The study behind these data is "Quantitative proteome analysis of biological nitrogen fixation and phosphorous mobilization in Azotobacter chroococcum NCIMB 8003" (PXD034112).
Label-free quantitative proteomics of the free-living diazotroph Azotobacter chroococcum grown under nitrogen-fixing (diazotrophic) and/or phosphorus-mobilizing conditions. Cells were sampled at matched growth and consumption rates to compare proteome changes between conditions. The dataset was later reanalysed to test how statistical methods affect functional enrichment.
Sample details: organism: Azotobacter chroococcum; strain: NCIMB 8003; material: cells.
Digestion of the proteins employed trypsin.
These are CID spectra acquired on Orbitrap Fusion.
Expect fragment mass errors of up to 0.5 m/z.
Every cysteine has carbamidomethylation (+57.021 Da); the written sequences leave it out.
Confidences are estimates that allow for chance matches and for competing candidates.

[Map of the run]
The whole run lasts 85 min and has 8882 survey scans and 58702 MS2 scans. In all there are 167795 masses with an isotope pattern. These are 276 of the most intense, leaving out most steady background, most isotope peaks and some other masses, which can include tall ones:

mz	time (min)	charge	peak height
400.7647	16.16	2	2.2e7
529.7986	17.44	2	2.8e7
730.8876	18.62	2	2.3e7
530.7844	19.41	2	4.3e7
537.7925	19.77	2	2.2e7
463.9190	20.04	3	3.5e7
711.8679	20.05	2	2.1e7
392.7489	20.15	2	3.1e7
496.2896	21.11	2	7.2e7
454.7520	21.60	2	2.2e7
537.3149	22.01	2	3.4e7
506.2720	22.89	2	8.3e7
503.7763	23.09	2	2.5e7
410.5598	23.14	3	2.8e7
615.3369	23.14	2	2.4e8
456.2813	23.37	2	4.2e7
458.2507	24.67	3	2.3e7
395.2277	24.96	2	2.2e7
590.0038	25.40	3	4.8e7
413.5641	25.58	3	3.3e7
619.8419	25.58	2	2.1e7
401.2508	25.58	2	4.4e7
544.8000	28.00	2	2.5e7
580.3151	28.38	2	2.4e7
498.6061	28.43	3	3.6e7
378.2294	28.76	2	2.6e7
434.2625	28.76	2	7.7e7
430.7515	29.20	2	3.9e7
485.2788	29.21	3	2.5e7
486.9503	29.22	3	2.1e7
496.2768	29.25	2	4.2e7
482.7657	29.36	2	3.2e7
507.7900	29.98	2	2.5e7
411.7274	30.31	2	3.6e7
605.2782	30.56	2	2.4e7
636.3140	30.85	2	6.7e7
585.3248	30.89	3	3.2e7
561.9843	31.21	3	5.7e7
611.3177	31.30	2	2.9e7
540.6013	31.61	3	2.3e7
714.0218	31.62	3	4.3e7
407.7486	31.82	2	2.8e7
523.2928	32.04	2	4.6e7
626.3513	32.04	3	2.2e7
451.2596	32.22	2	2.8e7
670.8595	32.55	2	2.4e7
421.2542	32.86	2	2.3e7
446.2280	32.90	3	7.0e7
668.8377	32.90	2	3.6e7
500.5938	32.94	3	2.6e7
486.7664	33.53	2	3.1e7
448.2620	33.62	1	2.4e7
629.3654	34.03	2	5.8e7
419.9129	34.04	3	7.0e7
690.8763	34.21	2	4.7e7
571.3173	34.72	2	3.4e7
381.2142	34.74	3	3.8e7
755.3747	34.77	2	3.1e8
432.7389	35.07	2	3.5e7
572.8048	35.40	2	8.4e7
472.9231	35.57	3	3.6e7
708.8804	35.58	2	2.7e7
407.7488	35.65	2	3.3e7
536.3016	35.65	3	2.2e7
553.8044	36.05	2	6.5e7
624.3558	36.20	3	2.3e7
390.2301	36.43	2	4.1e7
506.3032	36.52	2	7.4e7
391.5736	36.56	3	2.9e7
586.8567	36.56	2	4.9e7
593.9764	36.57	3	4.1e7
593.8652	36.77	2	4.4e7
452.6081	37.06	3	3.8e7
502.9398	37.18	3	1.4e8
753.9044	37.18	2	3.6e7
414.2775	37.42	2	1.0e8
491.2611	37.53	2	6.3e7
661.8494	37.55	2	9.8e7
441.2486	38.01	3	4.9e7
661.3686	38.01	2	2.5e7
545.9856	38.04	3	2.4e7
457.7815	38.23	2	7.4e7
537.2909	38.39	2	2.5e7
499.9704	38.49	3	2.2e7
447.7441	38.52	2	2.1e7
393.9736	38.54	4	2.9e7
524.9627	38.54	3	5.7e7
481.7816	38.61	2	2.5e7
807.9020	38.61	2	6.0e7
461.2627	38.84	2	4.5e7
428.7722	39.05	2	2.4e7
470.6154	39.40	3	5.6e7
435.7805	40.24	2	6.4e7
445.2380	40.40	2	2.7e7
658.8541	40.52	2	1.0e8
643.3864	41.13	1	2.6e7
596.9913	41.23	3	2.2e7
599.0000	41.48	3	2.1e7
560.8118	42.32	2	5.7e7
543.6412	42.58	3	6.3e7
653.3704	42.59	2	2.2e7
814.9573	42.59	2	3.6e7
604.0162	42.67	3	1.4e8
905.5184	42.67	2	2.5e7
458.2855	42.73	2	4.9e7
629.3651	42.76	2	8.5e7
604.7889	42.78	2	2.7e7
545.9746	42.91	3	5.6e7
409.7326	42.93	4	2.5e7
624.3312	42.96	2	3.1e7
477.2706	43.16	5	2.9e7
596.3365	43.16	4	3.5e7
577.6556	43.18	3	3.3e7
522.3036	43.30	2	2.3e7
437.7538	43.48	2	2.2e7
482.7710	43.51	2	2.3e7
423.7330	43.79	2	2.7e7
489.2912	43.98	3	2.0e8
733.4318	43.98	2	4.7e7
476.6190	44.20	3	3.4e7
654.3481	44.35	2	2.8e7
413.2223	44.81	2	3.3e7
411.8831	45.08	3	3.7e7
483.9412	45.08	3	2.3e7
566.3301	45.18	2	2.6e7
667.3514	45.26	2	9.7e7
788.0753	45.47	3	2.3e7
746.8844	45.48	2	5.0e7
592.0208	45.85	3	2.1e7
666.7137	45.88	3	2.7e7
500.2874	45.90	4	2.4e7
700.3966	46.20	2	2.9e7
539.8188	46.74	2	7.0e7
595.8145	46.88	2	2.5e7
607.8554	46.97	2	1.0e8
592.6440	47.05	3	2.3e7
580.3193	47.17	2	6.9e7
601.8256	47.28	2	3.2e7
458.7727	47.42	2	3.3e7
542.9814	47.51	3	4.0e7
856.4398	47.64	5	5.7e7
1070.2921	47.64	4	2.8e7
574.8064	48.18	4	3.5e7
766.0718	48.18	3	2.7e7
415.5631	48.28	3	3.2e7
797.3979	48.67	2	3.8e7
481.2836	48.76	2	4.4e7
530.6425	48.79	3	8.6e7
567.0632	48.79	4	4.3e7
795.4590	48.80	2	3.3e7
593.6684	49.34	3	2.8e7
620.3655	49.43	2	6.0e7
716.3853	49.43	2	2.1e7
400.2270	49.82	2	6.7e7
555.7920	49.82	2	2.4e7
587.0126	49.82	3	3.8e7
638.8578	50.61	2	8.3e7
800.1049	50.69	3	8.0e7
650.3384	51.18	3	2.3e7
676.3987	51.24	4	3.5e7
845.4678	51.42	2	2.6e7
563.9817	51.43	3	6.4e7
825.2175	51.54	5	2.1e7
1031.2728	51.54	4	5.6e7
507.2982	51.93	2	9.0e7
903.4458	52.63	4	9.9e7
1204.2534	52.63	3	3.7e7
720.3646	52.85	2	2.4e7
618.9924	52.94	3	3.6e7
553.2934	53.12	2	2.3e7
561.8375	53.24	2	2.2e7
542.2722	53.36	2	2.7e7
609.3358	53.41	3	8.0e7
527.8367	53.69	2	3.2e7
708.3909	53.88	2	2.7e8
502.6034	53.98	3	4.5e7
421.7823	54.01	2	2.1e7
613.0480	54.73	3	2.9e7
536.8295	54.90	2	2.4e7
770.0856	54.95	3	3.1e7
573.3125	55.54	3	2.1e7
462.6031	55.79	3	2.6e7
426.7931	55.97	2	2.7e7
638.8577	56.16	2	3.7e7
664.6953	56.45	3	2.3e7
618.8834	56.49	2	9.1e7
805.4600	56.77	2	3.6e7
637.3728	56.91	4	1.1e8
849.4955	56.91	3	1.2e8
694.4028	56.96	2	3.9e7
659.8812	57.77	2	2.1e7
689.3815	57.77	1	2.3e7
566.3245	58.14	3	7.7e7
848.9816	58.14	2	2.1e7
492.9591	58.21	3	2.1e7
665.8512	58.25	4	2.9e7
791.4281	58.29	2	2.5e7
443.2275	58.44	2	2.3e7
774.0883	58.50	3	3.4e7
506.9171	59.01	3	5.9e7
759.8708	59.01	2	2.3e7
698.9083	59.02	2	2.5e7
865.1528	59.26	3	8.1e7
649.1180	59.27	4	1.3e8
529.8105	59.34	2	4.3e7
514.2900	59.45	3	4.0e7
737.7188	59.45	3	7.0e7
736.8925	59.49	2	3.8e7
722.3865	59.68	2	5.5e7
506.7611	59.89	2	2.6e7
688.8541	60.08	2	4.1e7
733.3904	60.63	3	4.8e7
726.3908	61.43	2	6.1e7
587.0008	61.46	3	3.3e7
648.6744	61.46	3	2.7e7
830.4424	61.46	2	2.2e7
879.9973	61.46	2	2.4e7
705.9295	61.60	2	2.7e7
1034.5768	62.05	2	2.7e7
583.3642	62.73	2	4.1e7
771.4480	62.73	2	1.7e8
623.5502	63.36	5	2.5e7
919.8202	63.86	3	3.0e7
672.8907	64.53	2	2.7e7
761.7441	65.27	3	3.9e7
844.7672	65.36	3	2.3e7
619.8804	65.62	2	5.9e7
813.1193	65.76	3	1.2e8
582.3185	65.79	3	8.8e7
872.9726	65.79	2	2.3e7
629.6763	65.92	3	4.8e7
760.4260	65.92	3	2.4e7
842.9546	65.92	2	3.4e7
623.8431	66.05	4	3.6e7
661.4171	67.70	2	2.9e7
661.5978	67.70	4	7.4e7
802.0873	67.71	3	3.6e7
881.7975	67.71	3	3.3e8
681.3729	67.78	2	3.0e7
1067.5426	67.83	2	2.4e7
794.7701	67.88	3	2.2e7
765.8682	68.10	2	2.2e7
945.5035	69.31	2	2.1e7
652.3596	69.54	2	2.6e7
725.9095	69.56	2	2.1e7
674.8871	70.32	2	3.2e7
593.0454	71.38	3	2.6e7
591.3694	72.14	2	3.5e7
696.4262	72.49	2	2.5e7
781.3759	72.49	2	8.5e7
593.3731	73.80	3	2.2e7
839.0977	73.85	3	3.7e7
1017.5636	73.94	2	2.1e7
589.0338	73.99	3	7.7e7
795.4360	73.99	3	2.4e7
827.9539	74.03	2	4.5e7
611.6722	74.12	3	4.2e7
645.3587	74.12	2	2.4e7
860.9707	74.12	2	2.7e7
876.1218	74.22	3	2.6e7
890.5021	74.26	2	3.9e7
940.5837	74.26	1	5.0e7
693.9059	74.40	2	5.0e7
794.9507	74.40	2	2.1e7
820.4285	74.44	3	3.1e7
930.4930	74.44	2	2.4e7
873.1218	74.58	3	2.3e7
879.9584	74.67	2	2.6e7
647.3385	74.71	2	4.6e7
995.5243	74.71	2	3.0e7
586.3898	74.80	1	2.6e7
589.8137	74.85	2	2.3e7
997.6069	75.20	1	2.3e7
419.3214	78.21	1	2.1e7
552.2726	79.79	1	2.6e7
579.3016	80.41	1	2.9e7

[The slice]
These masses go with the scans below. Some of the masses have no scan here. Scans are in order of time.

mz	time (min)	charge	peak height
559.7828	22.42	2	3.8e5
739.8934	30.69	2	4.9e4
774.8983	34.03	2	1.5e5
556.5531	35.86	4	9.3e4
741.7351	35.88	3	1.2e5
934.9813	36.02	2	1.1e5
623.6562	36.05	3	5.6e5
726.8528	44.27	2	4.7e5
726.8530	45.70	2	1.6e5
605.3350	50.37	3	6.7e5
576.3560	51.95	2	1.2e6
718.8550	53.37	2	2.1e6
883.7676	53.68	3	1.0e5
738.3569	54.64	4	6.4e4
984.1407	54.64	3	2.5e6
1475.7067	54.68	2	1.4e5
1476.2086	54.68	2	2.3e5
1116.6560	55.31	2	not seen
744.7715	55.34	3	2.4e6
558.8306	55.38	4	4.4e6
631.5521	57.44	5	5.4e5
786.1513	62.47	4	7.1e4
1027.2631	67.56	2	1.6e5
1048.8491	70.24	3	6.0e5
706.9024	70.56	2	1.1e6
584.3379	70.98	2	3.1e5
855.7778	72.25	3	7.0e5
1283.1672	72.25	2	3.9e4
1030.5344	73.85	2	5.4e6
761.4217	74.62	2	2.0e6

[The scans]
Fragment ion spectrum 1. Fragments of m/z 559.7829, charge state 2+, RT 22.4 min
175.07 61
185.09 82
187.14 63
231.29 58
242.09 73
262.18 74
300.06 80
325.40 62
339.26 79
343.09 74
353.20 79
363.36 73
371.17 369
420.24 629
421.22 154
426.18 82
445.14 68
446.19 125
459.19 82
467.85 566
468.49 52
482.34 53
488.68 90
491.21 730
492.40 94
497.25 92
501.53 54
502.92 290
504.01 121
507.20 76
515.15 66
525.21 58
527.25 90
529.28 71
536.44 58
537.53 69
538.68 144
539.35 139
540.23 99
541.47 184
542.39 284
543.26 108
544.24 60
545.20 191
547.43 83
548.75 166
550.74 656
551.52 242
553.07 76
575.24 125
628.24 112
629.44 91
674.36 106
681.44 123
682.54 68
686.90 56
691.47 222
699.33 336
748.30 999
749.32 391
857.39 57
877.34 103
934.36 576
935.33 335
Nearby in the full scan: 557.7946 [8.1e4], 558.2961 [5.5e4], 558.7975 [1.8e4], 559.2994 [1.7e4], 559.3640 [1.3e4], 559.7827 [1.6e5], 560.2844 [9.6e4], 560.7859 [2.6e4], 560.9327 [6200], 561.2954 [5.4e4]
Ranked matches:
1) LAGEGEAAGTSR 99%
Annotation:
y8	748.30
y5	491.21
p-H2O^2	550.74
y4	420.24
y10	934.36
y10^2	467.85
y8 iso1	749.32
b4	371.17
b8	699.33
y10 iso1	935.33
y6-NH3	545.20
y4 iso1	421.22
b7	628.24
y9	877.34
y5 iso1	492.40
b2	185.09
b4-H2O	353.20
a4	343.09
y2	262.18
b3	242.09
a6	529.28
y1	175.07
b10	857.39

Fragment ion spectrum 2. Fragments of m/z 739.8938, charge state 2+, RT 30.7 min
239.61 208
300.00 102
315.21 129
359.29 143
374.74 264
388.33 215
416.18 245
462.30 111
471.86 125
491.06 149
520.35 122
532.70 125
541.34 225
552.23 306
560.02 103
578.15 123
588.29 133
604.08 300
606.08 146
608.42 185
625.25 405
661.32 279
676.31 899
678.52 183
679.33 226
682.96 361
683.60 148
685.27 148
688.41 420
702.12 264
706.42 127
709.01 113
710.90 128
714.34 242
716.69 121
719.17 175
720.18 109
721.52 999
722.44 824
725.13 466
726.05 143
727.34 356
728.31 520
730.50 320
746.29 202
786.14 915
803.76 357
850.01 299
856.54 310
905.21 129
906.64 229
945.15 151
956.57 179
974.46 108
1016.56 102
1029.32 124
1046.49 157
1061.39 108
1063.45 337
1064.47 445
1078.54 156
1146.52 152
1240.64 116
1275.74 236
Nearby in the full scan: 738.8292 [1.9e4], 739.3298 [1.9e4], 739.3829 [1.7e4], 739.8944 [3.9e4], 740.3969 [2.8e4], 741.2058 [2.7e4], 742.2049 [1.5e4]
Ranked matches: unidentified

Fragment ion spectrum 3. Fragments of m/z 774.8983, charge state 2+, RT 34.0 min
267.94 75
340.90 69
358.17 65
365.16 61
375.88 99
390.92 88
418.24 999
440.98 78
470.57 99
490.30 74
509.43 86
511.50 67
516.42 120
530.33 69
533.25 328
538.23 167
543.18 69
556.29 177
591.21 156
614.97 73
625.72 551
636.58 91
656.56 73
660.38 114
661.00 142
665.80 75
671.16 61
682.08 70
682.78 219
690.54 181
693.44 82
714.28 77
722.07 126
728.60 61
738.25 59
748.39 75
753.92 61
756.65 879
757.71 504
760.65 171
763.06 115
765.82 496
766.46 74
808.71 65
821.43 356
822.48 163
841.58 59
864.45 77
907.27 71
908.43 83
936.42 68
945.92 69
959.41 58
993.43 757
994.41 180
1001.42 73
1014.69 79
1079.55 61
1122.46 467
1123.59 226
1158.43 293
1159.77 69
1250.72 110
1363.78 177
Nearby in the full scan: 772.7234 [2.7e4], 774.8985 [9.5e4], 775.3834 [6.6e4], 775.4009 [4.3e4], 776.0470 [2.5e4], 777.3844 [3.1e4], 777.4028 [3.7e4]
Ranked matches:
1) GQIKEGDMVTVSER 99%
Annotation:
y9	993.43
y11^2	625.72
p-H2O^2	765.82
y10	1122.46
y7	821.43
b11	1158.43
y10 iso1	1123.59
y12^2	682.78
y6	690.54
y9 iso1	994.41
y12	1363.78
b5	556.29
b5-H2O	538.23
y7 iso1	822.48
y5	591.21
y11	1250.72
y3	390.92
y4	490.30
y8	936.42

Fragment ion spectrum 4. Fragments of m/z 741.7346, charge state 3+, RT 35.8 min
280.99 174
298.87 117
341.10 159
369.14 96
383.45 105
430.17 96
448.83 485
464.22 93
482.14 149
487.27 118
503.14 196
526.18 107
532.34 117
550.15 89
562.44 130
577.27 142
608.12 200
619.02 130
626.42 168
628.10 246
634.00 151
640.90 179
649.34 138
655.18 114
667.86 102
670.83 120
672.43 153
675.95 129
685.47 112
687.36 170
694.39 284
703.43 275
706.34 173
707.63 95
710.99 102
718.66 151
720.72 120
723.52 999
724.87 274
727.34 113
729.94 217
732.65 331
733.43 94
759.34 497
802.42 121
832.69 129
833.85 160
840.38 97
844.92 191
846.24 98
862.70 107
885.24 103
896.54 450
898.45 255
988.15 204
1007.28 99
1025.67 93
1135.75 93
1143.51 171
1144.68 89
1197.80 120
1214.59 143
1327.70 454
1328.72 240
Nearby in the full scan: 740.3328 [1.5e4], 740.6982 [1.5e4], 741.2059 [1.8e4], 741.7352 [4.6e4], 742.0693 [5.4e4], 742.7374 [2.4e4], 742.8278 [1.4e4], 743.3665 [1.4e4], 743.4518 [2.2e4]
Ranked matches:
1) SGNATILRGGSEAIHSNQAIAR 90%
Annotation:
y7	759.34
y8^2	448.83
b14	1327.70
y8	896.54
b15^2	732.65
b14 iso1	1328.72
b13^2	608.12
b12	1143.51
b17^2	833.85
y6	672.43
b13	1214.59
b6-H2O	526.18
y16^2	840.38
y4	430.17
b10^2	464.22
b12 iso1	1144.68

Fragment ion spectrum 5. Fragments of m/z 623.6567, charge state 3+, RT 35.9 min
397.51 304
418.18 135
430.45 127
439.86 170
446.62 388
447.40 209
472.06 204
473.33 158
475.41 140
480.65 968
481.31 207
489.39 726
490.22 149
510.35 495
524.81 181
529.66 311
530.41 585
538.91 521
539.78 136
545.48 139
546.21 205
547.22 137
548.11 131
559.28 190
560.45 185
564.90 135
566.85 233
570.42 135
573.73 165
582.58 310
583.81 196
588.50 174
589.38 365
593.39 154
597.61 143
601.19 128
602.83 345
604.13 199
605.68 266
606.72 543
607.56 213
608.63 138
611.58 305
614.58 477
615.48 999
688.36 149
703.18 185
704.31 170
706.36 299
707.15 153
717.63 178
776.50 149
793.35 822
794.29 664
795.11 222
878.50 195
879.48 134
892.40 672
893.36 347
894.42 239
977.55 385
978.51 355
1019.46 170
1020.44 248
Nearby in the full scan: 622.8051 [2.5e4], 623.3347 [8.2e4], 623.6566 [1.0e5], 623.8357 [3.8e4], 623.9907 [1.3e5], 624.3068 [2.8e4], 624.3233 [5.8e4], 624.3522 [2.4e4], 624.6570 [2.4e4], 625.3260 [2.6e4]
Ranked matches:
1) ITHLPTNTVVSCQNER 99%
Annotation:
y6	793.35
b9^2	489.39
y7	892.40
b10^2	538.91
b9	977.55
y7 iso1	893.36
b11^2	582.58
y5	706.36
y4	546.21
y10^2	604.13
b8 or y15^2	878.50
y12^2	703.18
b8^2	439.86
y3	418.18

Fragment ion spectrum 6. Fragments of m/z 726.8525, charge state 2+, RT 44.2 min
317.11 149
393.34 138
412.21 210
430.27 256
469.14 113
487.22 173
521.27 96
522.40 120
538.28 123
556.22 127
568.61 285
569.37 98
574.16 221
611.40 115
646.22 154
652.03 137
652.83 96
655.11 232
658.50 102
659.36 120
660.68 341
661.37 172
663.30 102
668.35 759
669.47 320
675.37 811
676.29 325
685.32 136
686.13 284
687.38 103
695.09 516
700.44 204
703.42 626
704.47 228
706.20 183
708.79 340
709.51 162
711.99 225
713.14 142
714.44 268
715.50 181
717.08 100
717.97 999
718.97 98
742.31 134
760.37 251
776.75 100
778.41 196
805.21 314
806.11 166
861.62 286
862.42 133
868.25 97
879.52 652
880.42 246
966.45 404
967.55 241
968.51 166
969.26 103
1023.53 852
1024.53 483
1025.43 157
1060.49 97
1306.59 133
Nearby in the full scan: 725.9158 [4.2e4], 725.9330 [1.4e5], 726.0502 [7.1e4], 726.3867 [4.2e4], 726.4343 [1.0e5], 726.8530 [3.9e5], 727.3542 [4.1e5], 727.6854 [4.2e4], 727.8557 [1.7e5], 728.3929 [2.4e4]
Ranked matches:
1) SGGDLGSFGPGQM(+15.99)VK 99%
Annotation:
p-H2O^2	717.97
y10	1023.53
y6	675.37
y8	879.52
b8-H2O	703.42
y10 iso1	1024.53
y9	966.45
y6 iso1	676.29
b5	430.27
b9-H2O	760.37
y8 iso1	880.42
y9 iso1	967.55
y13^2	655.11
b8-H2O iso1	704.47
b7	574.16
b5-H2O	412.21
b9	778.41
b6	487.22
b4	317.11
y3	393.34
b14	1306.59
b7-H2O	556.22
b6-H2O	469.14
b12	1060.49
y4	521.27

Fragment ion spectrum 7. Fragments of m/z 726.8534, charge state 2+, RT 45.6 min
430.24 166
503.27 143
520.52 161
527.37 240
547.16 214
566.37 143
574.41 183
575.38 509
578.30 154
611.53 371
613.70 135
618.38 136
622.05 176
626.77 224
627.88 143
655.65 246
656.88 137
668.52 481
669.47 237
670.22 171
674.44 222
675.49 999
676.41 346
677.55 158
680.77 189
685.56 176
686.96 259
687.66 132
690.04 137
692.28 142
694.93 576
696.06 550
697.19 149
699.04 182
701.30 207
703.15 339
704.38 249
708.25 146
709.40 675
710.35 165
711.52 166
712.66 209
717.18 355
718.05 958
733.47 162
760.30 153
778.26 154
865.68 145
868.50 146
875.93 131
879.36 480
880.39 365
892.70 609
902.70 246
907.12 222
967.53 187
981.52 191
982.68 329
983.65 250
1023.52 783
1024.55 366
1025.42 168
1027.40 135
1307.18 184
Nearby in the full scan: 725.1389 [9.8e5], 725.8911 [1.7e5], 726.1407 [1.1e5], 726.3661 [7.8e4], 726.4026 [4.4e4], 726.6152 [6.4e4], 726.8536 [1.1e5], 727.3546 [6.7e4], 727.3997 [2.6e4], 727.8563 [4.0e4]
The same precursor as scan 6. The peaks in common include scan 6's b5, b7, b9, y6, y8 and y10.
Ranked matches:
1) SGGDLGSFGPGQM(+15.99)VK 90%
Annotation:
y6	675.49
p-H2O^2	718.05
y10	1023.52
y8	879.36
y10 iso1	1024.55
y6 iso1	676.41
b7	574.41
b5	430.24
b9	778.26
y5	578.30
b9-H2O	760.30
y4-H2O or y10-H2O^2	503.27

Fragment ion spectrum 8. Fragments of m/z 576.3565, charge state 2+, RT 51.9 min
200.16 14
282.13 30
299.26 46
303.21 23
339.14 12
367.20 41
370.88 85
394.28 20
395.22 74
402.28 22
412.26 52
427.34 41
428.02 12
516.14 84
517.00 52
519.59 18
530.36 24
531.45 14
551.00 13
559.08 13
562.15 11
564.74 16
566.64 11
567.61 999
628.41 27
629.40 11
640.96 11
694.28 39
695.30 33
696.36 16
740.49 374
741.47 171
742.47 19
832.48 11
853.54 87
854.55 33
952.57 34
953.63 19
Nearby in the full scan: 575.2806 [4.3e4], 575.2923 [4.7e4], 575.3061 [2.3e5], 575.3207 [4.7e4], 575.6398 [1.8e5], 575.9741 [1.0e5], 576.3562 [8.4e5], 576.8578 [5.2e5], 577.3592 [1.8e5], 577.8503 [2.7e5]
Ranked matches:
1) QAVLPLQVGAR 99%
Annotation:
p-H2O^2	567.61
y7	740.49
y7 iso1	741.47
y8	853.54
y7^2	370.88
b4-NH3	395.22
b4	412.26
b3	299.26
y8^2	427.34
y9	952.57
y8 iso1	854.55
b3-NH3	282.13
y5	530.36
y3	303.21
y4	402.28
y9 iso1	953.63

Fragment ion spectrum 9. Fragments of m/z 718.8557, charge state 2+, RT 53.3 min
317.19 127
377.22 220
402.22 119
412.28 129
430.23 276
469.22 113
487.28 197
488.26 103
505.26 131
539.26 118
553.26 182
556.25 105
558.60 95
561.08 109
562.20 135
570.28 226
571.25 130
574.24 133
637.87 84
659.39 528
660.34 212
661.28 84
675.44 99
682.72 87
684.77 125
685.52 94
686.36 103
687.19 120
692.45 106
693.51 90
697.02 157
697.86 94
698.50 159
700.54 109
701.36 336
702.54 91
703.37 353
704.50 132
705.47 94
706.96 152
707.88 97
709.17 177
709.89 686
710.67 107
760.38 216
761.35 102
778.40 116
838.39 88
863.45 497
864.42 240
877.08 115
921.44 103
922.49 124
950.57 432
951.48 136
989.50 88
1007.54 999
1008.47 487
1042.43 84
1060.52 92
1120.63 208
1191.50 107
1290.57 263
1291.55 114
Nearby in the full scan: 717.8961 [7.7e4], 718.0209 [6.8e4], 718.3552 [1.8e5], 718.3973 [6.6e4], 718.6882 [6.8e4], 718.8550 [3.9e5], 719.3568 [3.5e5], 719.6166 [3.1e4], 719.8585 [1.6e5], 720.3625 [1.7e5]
Relative to scan 6, the neutral mass is about 15.99 Da lighter. Shared peaks include scan 6's b4, b5, b6, b7, b9 and b12. Shifted by that mass: scan 6's b14 to 1290.57, y3 to 377.22, y4 to 505.26, y6 to 659.39, y8 to 863.45.
Ranked matches:
1) SGGDLGSFGPGQMVK 99%
Annotation:
y10	1007.54
p-H2O^2	709.89
y6	659.39
y8	863.45
y10 iso1	1008.47
y9	950.57
b8-H2O	703.37
b5	430.23
b14	1290.57
y8 iso1	864.42
y3	377.22
b9-H2O	760.38
y6 iso1	660.34
y11	1120.63
b6	487.28
y9 iso1	951.48
y5	562.20
b7	574.24
b8-H2O iso1	704.50
y4	505.26
b5-H2O	412.28
b4	317.19
a5	402.22
b9	778.40
b14 iso1	1291.55
b6-H2O	469.22
b13	1191.50
b7-H2O	556.25
b9-H2O iso1	761.35
y14^2	675.44
b12	1060.52
y10-H2O	989.50
b12-H2O	1042.43

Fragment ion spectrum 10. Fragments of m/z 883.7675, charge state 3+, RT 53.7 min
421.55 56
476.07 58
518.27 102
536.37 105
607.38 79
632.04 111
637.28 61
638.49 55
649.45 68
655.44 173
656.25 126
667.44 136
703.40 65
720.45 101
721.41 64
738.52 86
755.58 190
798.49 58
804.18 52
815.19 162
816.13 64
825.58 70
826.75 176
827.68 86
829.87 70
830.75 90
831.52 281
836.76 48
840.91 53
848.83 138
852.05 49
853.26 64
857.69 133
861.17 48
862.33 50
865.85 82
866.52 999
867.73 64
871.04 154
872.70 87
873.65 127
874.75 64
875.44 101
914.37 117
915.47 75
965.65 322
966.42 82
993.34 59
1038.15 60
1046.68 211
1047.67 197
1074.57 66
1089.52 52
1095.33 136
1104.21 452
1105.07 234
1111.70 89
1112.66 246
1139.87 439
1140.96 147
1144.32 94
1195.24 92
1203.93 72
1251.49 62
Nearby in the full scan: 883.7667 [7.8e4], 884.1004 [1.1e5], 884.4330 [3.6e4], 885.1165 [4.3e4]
Ranked matches:
1) DGAQADYTAQQEEIRAAQAGVEATR 99%
Annotation:
y20^2	1104.21
y21^2	1139.87
y8	831.52
y11-NH3	1112.66
y19^2	1046.68
y23^3	826.75
y15^2	815.19
y17^2	914.37
b9-H2O	875.44
y22^2	1203.93
y7	703.40
y4	476.07

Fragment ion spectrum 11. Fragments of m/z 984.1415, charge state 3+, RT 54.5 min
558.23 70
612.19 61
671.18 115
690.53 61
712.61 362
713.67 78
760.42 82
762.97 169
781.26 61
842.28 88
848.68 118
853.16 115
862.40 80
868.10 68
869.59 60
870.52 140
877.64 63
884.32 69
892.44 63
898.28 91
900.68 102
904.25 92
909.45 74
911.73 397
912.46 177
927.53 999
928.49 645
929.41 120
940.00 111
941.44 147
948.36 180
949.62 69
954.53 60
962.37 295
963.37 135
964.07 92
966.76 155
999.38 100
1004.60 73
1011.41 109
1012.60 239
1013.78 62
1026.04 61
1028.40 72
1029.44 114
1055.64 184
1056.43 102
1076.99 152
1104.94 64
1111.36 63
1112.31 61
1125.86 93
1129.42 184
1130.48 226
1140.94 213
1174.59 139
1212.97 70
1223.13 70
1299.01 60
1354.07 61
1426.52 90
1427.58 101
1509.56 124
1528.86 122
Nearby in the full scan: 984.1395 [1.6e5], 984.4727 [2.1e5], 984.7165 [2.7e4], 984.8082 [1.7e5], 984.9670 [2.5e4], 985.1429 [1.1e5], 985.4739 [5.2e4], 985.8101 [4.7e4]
Ranked matches:
1) ADEQNLDNQTPEATPAAEGAPAGEDLVAR 90%
Annotation:
y9	927.53
y9 iso1	928.49
y19^2	911.73
y15^2	712.61
y20^2	962.37
b20^2	1012.60
y23^2	1140.94
b10	1129.42
y11	1055.64
b18^2	948.36
y16^2	762.97
b14-H2O	1509.56
b16^2	848.68
b6	671.18
b9-NH3	1011.41
b13	1426.52
y9-H2O	909.45
b9	1028.40
b5	558.23
b10-H2O	1111.36
y21^2	1026.04

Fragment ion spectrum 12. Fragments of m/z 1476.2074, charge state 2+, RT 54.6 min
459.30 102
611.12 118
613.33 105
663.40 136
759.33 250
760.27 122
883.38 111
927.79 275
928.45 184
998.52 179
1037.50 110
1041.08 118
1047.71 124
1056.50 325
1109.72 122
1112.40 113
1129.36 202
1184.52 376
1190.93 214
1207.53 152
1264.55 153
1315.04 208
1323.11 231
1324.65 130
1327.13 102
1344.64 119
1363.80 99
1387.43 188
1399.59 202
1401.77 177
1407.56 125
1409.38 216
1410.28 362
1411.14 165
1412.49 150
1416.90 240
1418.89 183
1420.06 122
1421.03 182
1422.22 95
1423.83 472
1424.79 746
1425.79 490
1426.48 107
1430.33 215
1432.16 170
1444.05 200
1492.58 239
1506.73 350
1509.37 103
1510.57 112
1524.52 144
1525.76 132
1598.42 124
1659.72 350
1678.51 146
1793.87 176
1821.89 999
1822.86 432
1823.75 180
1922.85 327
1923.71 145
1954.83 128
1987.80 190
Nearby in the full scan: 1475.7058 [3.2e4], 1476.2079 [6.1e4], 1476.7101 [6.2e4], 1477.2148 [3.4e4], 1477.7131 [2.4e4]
Ranked matches:
1) ADEQNLDNQTPEATPAAEGAPAGEDLVAR with an M+1 precursor 90%
Annotation:
y19	1821.89
y15	1423.83
y19 iso1	1822.86
y12	1184.52
y16-H2O	1506.73
y20	1922.85
y7	759.33
b10	1129.36
y10	998.52
y20 iso1	1923.71
y7 iso1	760.27
b10-NH3	1112.40
b14-NH3	1510.57
b8-NH3	883.38
y11-H2O	1037.50
b13	1426.48

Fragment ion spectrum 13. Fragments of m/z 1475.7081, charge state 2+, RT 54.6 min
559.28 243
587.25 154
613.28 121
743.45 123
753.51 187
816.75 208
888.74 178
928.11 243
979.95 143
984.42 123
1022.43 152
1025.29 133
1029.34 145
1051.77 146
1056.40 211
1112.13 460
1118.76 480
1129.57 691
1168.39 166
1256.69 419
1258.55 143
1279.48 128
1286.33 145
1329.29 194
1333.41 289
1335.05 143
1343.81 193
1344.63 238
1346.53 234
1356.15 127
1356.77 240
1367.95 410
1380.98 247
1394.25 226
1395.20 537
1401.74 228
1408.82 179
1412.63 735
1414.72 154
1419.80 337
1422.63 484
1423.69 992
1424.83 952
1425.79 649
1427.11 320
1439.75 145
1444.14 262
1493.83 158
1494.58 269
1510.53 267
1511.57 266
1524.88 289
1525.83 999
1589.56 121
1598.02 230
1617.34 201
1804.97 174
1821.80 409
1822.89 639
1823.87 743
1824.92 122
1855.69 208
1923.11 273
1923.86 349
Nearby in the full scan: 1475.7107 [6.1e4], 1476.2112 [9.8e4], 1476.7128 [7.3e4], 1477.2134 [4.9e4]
Ranked matches:
1) ADEQNLDNQTPEATPAAEGAPAGEDLVAR 60%
Annotation:
y15	1423.69
y15 iso1	1424.83
b10	1129.57
y19	1821.80
y16	1524.88
y20	1923.11
b13-H2O	1408.82
y19-NH3	1804.97

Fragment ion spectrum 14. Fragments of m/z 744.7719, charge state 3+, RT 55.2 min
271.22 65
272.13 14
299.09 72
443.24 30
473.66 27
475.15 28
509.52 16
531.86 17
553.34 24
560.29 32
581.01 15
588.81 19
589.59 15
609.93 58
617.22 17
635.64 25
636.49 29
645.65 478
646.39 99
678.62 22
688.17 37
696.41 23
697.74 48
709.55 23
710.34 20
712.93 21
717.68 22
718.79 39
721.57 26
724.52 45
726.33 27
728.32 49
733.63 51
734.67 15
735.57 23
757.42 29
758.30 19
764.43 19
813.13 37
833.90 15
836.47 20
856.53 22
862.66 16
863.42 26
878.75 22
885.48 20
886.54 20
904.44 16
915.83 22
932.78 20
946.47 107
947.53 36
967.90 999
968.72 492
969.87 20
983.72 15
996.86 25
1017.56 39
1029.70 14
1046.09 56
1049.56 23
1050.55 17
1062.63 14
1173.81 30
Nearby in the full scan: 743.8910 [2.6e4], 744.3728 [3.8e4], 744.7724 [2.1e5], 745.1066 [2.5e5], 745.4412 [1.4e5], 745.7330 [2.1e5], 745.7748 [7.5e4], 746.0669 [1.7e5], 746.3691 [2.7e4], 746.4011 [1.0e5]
Ranked matches:
1) AAGVPIVVAVNKIDKPAADLDR 99%
Annotation:
y18^2	967.90
y18^3	645.65
b4	299.09
y15^2	813.13
b12^2	560.29
y8^2	443.24
y7	757.42

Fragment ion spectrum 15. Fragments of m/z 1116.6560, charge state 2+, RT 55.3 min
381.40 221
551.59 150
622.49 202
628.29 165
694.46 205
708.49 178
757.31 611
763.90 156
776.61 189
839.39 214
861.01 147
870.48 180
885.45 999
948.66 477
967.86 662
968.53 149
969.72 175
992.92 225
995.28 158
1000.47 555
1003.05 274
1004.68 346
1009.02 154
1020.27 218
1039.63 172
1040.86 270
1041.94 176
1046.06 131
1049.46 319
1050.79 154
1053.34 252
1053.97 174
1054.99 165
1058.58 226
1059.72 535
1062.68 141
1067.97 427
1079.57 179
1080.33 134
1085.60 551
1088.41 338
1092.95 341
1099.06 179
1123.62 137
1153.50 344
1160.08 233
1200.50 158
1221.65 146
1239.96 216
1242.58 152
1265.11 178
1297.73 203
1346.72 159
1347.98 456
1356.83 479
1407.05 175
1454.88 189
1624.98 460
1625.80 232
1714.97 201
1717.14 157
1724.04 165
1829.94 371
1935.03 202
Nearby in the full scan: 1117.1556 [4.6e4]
Ranked matches:
1) AAGVPIVVAVNKIDKPAADLDR 99%
Annotation:
y8	885.45
y18^2	967.86
y7	757.31
y9	1000.47
y15	1624.98
b14	1347.98
b19	1829.94
y15 iso1	1625.80
b18	1714.97
y13	1454.88
y16	1724.04

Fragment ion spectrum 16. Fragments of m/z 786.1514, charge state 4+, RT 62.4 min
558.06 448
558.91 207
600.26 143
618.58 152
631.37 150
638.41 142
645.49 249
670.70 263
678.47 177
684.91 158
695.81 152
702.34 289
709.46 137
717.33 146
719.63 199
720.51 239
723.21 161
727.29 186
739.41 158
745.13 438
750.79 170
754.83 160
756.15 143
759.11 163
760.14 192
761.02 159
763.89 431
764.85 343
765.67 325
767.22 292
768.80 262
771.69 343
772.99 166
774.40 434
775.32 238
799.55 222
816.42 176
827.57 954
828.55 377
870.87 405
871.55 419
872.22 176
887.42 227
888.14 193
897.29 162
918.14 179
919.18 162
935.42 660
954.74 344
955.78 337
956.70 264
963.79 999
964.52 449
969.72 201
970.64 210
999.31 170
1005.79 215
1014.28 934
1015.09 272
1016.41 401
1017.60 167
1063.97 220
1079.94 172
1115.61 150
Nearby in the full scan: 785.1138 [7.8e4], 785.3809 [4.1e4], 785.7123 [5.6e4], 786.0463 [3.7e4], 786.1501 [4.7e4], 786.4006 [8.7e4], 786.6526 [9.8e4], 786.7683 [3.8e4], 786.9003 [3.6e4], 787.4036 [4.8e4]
Ranked matches:
1) MQEELANAEVTGQSGAGLVSVVMTGRHDVR 99%
Annotation:
y19^2	963.79
y16^2	827.57
y20^2	1014.28
y18^2	935.42
y17^2	870.87
b9	1016.41
b6	702.34
b8	887.42
b7	816.42
b9 iso1	1017.60
y6	739.41
b10	1115.61
b5	631.37

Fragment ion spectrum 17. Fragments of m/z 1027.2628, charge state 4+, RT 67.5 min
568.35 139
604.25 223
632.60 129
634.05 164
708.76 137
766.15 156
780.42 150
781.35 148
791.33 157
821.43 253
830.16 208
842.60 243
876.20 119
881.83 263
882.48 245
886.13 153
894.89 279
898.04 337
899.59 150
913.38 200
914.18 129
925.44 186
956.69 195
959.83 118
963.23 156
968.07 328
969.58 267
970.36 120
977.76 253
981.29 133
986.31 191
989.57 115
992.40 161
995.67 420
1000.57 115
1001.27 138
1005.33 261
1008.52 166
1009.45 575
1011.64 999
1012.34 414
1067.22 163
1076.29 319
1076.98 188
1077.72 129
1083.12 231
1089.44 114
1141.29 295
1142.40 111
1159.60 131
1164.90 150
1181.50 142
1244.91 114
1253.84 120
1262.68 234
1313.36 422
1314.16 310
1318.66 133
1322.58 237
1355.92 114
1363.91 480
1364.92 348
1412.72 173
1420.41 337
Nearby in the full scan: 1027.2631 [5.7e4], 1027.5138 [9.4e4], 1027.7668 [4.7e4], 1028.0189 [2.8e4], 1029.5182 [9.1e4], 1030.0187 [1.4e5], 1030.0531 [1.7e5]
Ranked matches:
1) VLHSFQEGPGTLITTDEEESM(+15.99)EQPIISGIAFNRDEAK with an M+1 precursor 90%
Annotation:
y18^2	1011.64
y24^2	1363.91
y23^2	1313.36
b9	995.67
y25^2	1420.41
y17^2	968.07
y19^2	1076.29
y22^2	1262.68
y15^2	830.16
b12^2	634.05
y14^2	766.15
b21^2	1159.60

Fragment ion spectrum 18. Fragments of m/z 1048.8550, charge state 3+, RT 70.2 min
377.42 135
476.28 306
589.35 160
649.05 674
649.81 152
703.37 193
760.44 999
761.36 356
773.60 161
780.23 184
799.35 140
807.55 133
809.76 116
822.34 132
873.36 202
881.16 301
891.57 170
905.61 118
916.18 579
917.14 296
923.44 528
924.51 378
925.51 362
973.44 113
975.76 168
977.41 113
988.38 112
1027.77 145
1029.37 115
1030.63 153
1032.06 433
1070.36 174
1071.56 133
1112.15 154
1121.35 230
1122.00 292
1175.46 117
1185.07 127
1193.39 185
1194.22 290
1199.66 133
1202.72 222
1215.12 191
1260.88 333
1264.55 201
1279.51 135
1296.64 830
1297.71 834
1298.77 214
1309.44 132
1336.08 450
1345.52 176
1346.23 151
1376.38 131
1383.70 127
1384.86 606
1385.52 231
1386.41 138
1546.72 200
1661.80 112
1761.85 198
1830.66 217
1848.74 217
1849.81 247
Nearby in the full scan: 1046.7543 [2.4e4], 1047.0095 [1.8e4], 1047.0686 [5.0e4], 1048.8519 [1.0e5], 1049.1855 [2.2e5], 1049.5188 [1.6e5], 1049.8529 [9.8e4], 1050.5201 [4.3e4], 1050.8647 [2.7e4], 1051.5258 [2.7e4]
Ranked matches:
1) ALAEAGLDYYNHNLDTSPEFYGNIVTTR 90%
Annotation:
y7	760.44
y11 iso1	1297.71
y11	1296.64
y11^2	649.05
b25^2	1384.86
b17-H2O^2	916.18
y8	923.44
y23-H2O^2	1336.08
y8 iso1	924.51
y7 iso1	761.36
y4	476.28
b16^2	881.16
b17 iso1	1849.81
y19^2	1121.35
y20^2	1202.72
b17	1848.74
b16	1761.85
y6	703.37
b21^2 or y20-H2O^2	1193.39
y23^2	1345.52
b14^2	773.60
y5	589.35
y18-H2O^2	1030.63
y10	1199.66
b15-NH3^2 or b15-H2O^2	822.34
y12	1383.70
b18^2 or y17-H2O^2	973.44

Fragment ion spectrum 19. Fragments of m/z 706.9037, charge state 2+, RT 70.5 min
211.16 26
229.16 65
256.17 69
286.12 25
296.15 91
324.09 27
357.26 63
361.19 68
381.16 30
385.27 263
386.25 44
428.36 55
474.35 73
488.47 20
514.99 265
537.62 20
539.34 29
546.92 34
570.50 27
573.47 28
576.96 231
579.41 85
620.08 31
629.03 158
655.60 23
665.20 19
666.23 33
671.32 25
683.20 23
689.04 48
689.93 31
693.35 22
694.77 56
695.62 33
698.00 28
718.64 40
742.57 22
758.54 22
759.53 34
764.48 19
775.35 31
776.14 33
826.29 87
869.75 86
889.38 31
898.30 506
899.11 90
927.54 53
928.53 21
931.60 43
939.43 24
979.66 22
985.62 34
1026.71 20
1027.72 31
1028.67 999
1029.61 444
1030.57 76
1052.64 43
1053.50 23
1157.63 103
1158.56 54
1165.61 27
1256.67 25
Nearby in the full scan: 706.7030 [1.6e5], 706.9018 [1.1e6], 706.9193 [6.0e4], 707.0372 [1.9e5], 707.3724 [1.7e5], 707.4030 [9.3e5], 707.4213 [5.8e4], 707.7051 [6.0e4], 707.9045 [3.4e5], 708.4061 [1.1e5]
Ranked matches:
1) GVVEPGDWVILTK 99%
Annotation:
y9	1028.67
y9 iso1	1029.61
y9^2	514.99
b4	385.27
y11^2	629.03
y10	1157.63
y10^2	579.41
y4	474.35
b3	256.17
y3	361.19
a4	357.26
y10 iso1	1158.56
b4 iso1	386.25
y8	931.60
b10	1052.64
y6	759.53
b6	539.34
y5	573.47
p-H2O^2	698.00
b11	1165.61
y11	1256.67
b9	939.43
b10 iso1	1053.50

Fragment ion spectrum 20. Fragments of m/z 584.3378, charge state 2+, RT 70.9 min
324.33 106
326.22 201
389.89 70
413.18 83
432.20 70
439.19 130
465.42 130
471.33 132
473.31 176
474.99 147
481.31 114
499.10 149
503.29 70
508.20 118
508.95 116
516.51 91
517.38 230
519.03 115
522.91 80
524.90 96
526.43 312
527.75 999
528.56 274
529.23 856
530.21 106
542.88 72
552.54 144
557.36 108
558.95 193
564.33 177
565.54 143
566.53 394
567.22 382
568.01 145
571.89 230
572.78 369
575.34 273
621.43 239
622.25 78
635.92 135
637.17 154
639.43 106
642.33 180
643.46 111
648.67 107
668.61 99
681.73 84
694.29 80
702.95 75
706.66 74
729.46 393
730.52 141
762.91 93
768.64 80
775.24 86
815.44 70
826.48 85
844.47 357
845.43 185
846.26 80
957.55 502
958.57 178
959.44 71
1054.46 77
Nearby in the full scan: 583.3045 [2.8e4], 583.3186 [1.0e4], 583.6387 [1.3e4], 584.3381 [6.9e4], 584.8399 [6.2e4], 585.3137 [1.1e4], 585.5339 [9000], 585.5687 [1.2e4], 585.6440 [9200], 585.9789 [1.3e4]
Ranked matches:
1) LPLDSLPWAR 99%
Annotation:
y9^2	527.75
y4	529.23
y8	957.55
y6	729.46
y7	844.47
b5	526.43
p-H2O^2	575.34
b6-H2O	621.43
y7 iso1	845.43
y5	642.33
y8 iso1	958.57
y6 iso1	730.52
b4	439.19
b6	639.43
b3	324.33
y4 iso1	530.21
y7-H2O	826.48
b6-H2O iso1	622.25
y9	1054.46
y3	432.20

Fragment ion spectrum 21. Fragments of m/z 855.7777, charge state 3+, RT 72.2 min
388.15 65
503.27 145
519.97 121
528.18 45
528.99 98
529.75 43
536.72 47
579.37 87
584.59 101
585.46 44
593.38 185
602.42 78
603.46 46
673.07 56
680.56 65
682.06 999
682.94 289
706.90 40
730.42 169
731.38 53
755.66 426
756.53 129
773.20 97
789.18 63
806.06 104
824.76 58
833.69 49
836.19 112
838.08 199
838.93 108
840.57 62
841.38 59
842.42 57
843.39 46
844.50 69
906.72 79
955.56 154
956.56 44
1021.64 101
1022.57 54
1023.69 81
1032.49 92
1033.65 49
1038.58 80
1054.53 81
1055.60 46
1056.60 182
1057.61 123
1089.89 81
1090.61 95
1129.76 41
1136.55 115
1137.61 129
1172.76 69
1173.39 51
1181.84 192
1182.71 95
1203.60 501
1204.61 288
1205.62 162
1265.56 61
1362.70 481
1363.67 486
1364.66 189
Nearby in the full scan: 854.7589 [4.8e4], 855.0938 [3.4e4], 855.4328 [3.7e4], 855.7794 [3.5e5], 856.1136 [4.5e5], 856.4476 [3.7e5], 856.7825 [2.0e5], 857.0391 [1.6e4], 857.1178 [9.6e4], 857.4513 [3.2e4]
Ranked matches:
1) AGEERVLSLTFPEDYQNLDLAGK 99%
Annotation:
y12^2	682.06
b11	1203.60
y12 iso1	1363.67
y12	1362.70
y13^2	755.66
b11 iso1	1204.61
b21^2	1181.84
b11-H2O^2	593.38
b10	1056.60
y7	730.42
b9	955.56
y5	503.27
b10 iso1	1057.61
y10	1136.55
y14^2	806.06
y9	1021.64
b10^2	528.99
b14^2	773.20
b18^2	1032.49
b19^2 or y19^2	1089.89
b10-H2O	1038.58
b11^2	602.42
b21-H2O^2	1172.76
y4	388.15
y8-H2O	840.57
y11	1265.56
y9 iso1	1022.57
y7 iso1	731.38
b9 iso1	956.56

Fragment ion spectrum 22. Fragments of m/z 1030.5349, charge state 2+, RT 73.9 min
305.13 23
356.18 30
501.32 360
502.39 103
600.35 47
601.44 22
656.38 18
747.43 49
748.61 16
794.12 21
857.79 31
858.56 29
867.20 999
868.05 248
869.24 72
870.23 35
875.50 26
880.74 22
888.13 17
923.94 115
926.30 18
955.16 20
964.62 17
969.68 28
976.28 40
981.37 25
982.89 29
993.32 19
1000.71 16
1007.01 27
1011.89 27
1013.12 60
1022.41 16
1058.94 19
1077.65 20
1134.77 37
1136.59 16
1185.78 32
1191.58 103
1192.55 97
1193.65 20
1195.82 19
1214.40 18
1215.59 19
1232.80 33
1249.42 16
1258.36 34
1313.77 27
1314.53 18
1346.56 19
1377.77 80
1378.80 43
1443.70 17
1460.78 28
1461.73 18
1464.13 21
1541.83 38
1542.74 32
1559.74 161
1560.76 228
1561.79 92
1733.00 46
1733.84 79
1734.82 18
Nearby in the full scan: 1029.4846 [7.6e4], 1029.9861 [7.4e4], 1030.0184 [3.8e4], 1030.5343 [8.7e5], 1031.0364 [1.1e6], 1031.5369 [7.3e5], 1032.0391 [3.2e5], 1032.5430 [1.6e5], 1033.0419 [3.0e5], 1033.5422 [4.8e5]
Ranked matches:
1) DVIPEEWGGTTQFVPVSAK 99%
Annotation:
y16^2	867.20
y5	501.32
b14	1559.74
y17^2	923.94
y5 iso1	502.39
y12	1191.58
y12 iso1	1192.55
y13	1377.77
y7	747.43
y6	600.35
y16	1733.00
y13 iso1	1378.80
b14-H2O	1541.83
y11	1134.77
b11	1185.78
b13	1460.78
b12	1313.77
y8	875.50
y3	305.13
y6 iso1	601.44
b13 iso1	1461.73
y7 iso1	748.61

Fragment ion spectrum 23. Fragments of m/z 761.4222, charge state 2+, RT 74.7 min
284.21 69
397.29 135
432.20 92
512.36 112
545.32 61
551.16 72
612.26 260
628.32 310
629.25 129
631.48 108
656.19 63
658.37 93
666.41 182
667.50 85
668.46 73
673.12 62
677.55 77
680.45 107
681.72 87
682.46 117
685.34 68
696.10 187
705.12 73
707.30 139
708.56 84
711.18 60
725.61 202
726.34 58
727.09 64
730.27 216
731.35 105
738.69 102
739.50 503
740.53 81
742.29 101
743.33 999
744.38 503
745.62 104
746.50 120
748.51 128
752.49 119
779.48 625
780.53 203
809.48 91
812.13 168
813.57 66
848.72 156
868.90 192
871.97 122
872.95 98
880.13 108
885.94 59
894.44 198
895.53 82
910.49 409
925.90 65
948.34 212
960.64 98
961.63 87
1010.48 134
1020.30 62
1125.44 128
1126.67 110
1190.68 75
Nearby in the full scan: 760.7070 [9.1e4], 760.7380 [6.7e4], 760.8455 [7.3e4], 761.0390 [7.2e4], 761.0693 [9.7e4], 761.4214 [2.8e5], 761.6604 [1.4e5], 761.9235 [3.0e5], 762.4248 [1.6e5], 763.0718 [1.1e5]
Ranked matches:
1) AVLIDPAVDPAQAEL 99%
Annotation:
y7	743.33
b8	779.48
y7 iso1	744.38
y6	628.32
b8 iso1	780.53
b9	894.44
b4	397.29
y10	1010.48
y6 iso1	629.25
y11	1125.44
p-H2O^2	752.49
b5	512.36
b7	680.45
b9 iso1	895.53
b12	1190.68
b3	284.21
y7-NH3	726.34

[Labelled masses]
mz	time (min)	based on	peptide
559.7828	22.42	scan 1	LAGEGEAAGTSR
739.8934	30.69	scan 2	unknown
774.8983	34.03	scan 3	GQIKEGDMVTVSER
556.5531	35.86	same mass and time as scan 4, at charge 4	SGNATILRGGSEAIHSNQAIAR
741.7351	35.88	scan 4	SGNATILRGGSEAIHSNQAIAR
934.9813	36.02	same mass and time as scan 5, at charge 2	ITHLPTNTVVSCQNER
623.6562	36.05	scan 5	ITHLPTNTVVSCQNER
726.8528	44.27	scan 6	SGGDLGSFGPGQM(+15.99)VK
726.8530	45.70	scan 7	SGGDLGSFGPGQM(+15.99)VK
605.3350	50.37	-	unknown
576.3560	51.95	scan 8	QAVLPLQVGAR
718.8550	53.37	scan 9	SGGDLGSFGPGQMVK
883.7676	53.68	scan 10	DGAQADYTAQQEEIRAAQAGVEATR
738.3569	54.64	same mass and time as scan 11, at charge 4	ADEQNLDNQTPEATPAAEGAPAGEDLVAR
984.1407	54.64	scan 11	ADEQNLDNQTPEATPAAEGAPAGEDLVAR
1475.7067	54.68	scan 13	ADEQNLDNQTPEATPAAEGAPAGEDLVAR (uncertain)
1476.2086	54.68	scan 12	ADEQNLDNQTPEATPAAEGAPAGEDLVAR with an M+1 precursor
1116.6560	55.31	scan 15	AAGVPIVVAVNKIDKPAADLDR
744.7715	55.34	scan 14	AAGVPIVVAVNKIDKPAADLDR
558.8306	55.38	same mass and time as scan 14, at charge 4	AAGVPIVVAVNKIDKPAADLDR
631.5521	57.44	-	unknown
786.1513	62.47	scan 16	MQEELANAEVTGQSGAGLVSVVMTGRHDVR
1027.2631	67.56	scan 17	VLHSFQEGPGTLITTDEEESM(+15.99)EQPIISGIAFNRDEAK with an M+1 precursor
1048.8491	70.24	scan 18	ALAEAGLDYYNHNLDTSPEFYGNIVTTR
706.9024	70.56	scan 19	GVVEPGDWVILTK
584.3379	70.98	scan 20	LPLDSLPWAR
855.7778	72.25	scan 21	AGEERVLSLTFPEDYQNLDLAGK
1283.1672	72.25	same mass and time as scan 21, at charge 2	AGEERVLSLTFPEDYQNLDLAGK
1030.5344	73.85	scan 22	DVIPEEWGGTTQFVPVSAK
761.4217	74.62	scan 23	AVLIDPAVDPAQAEL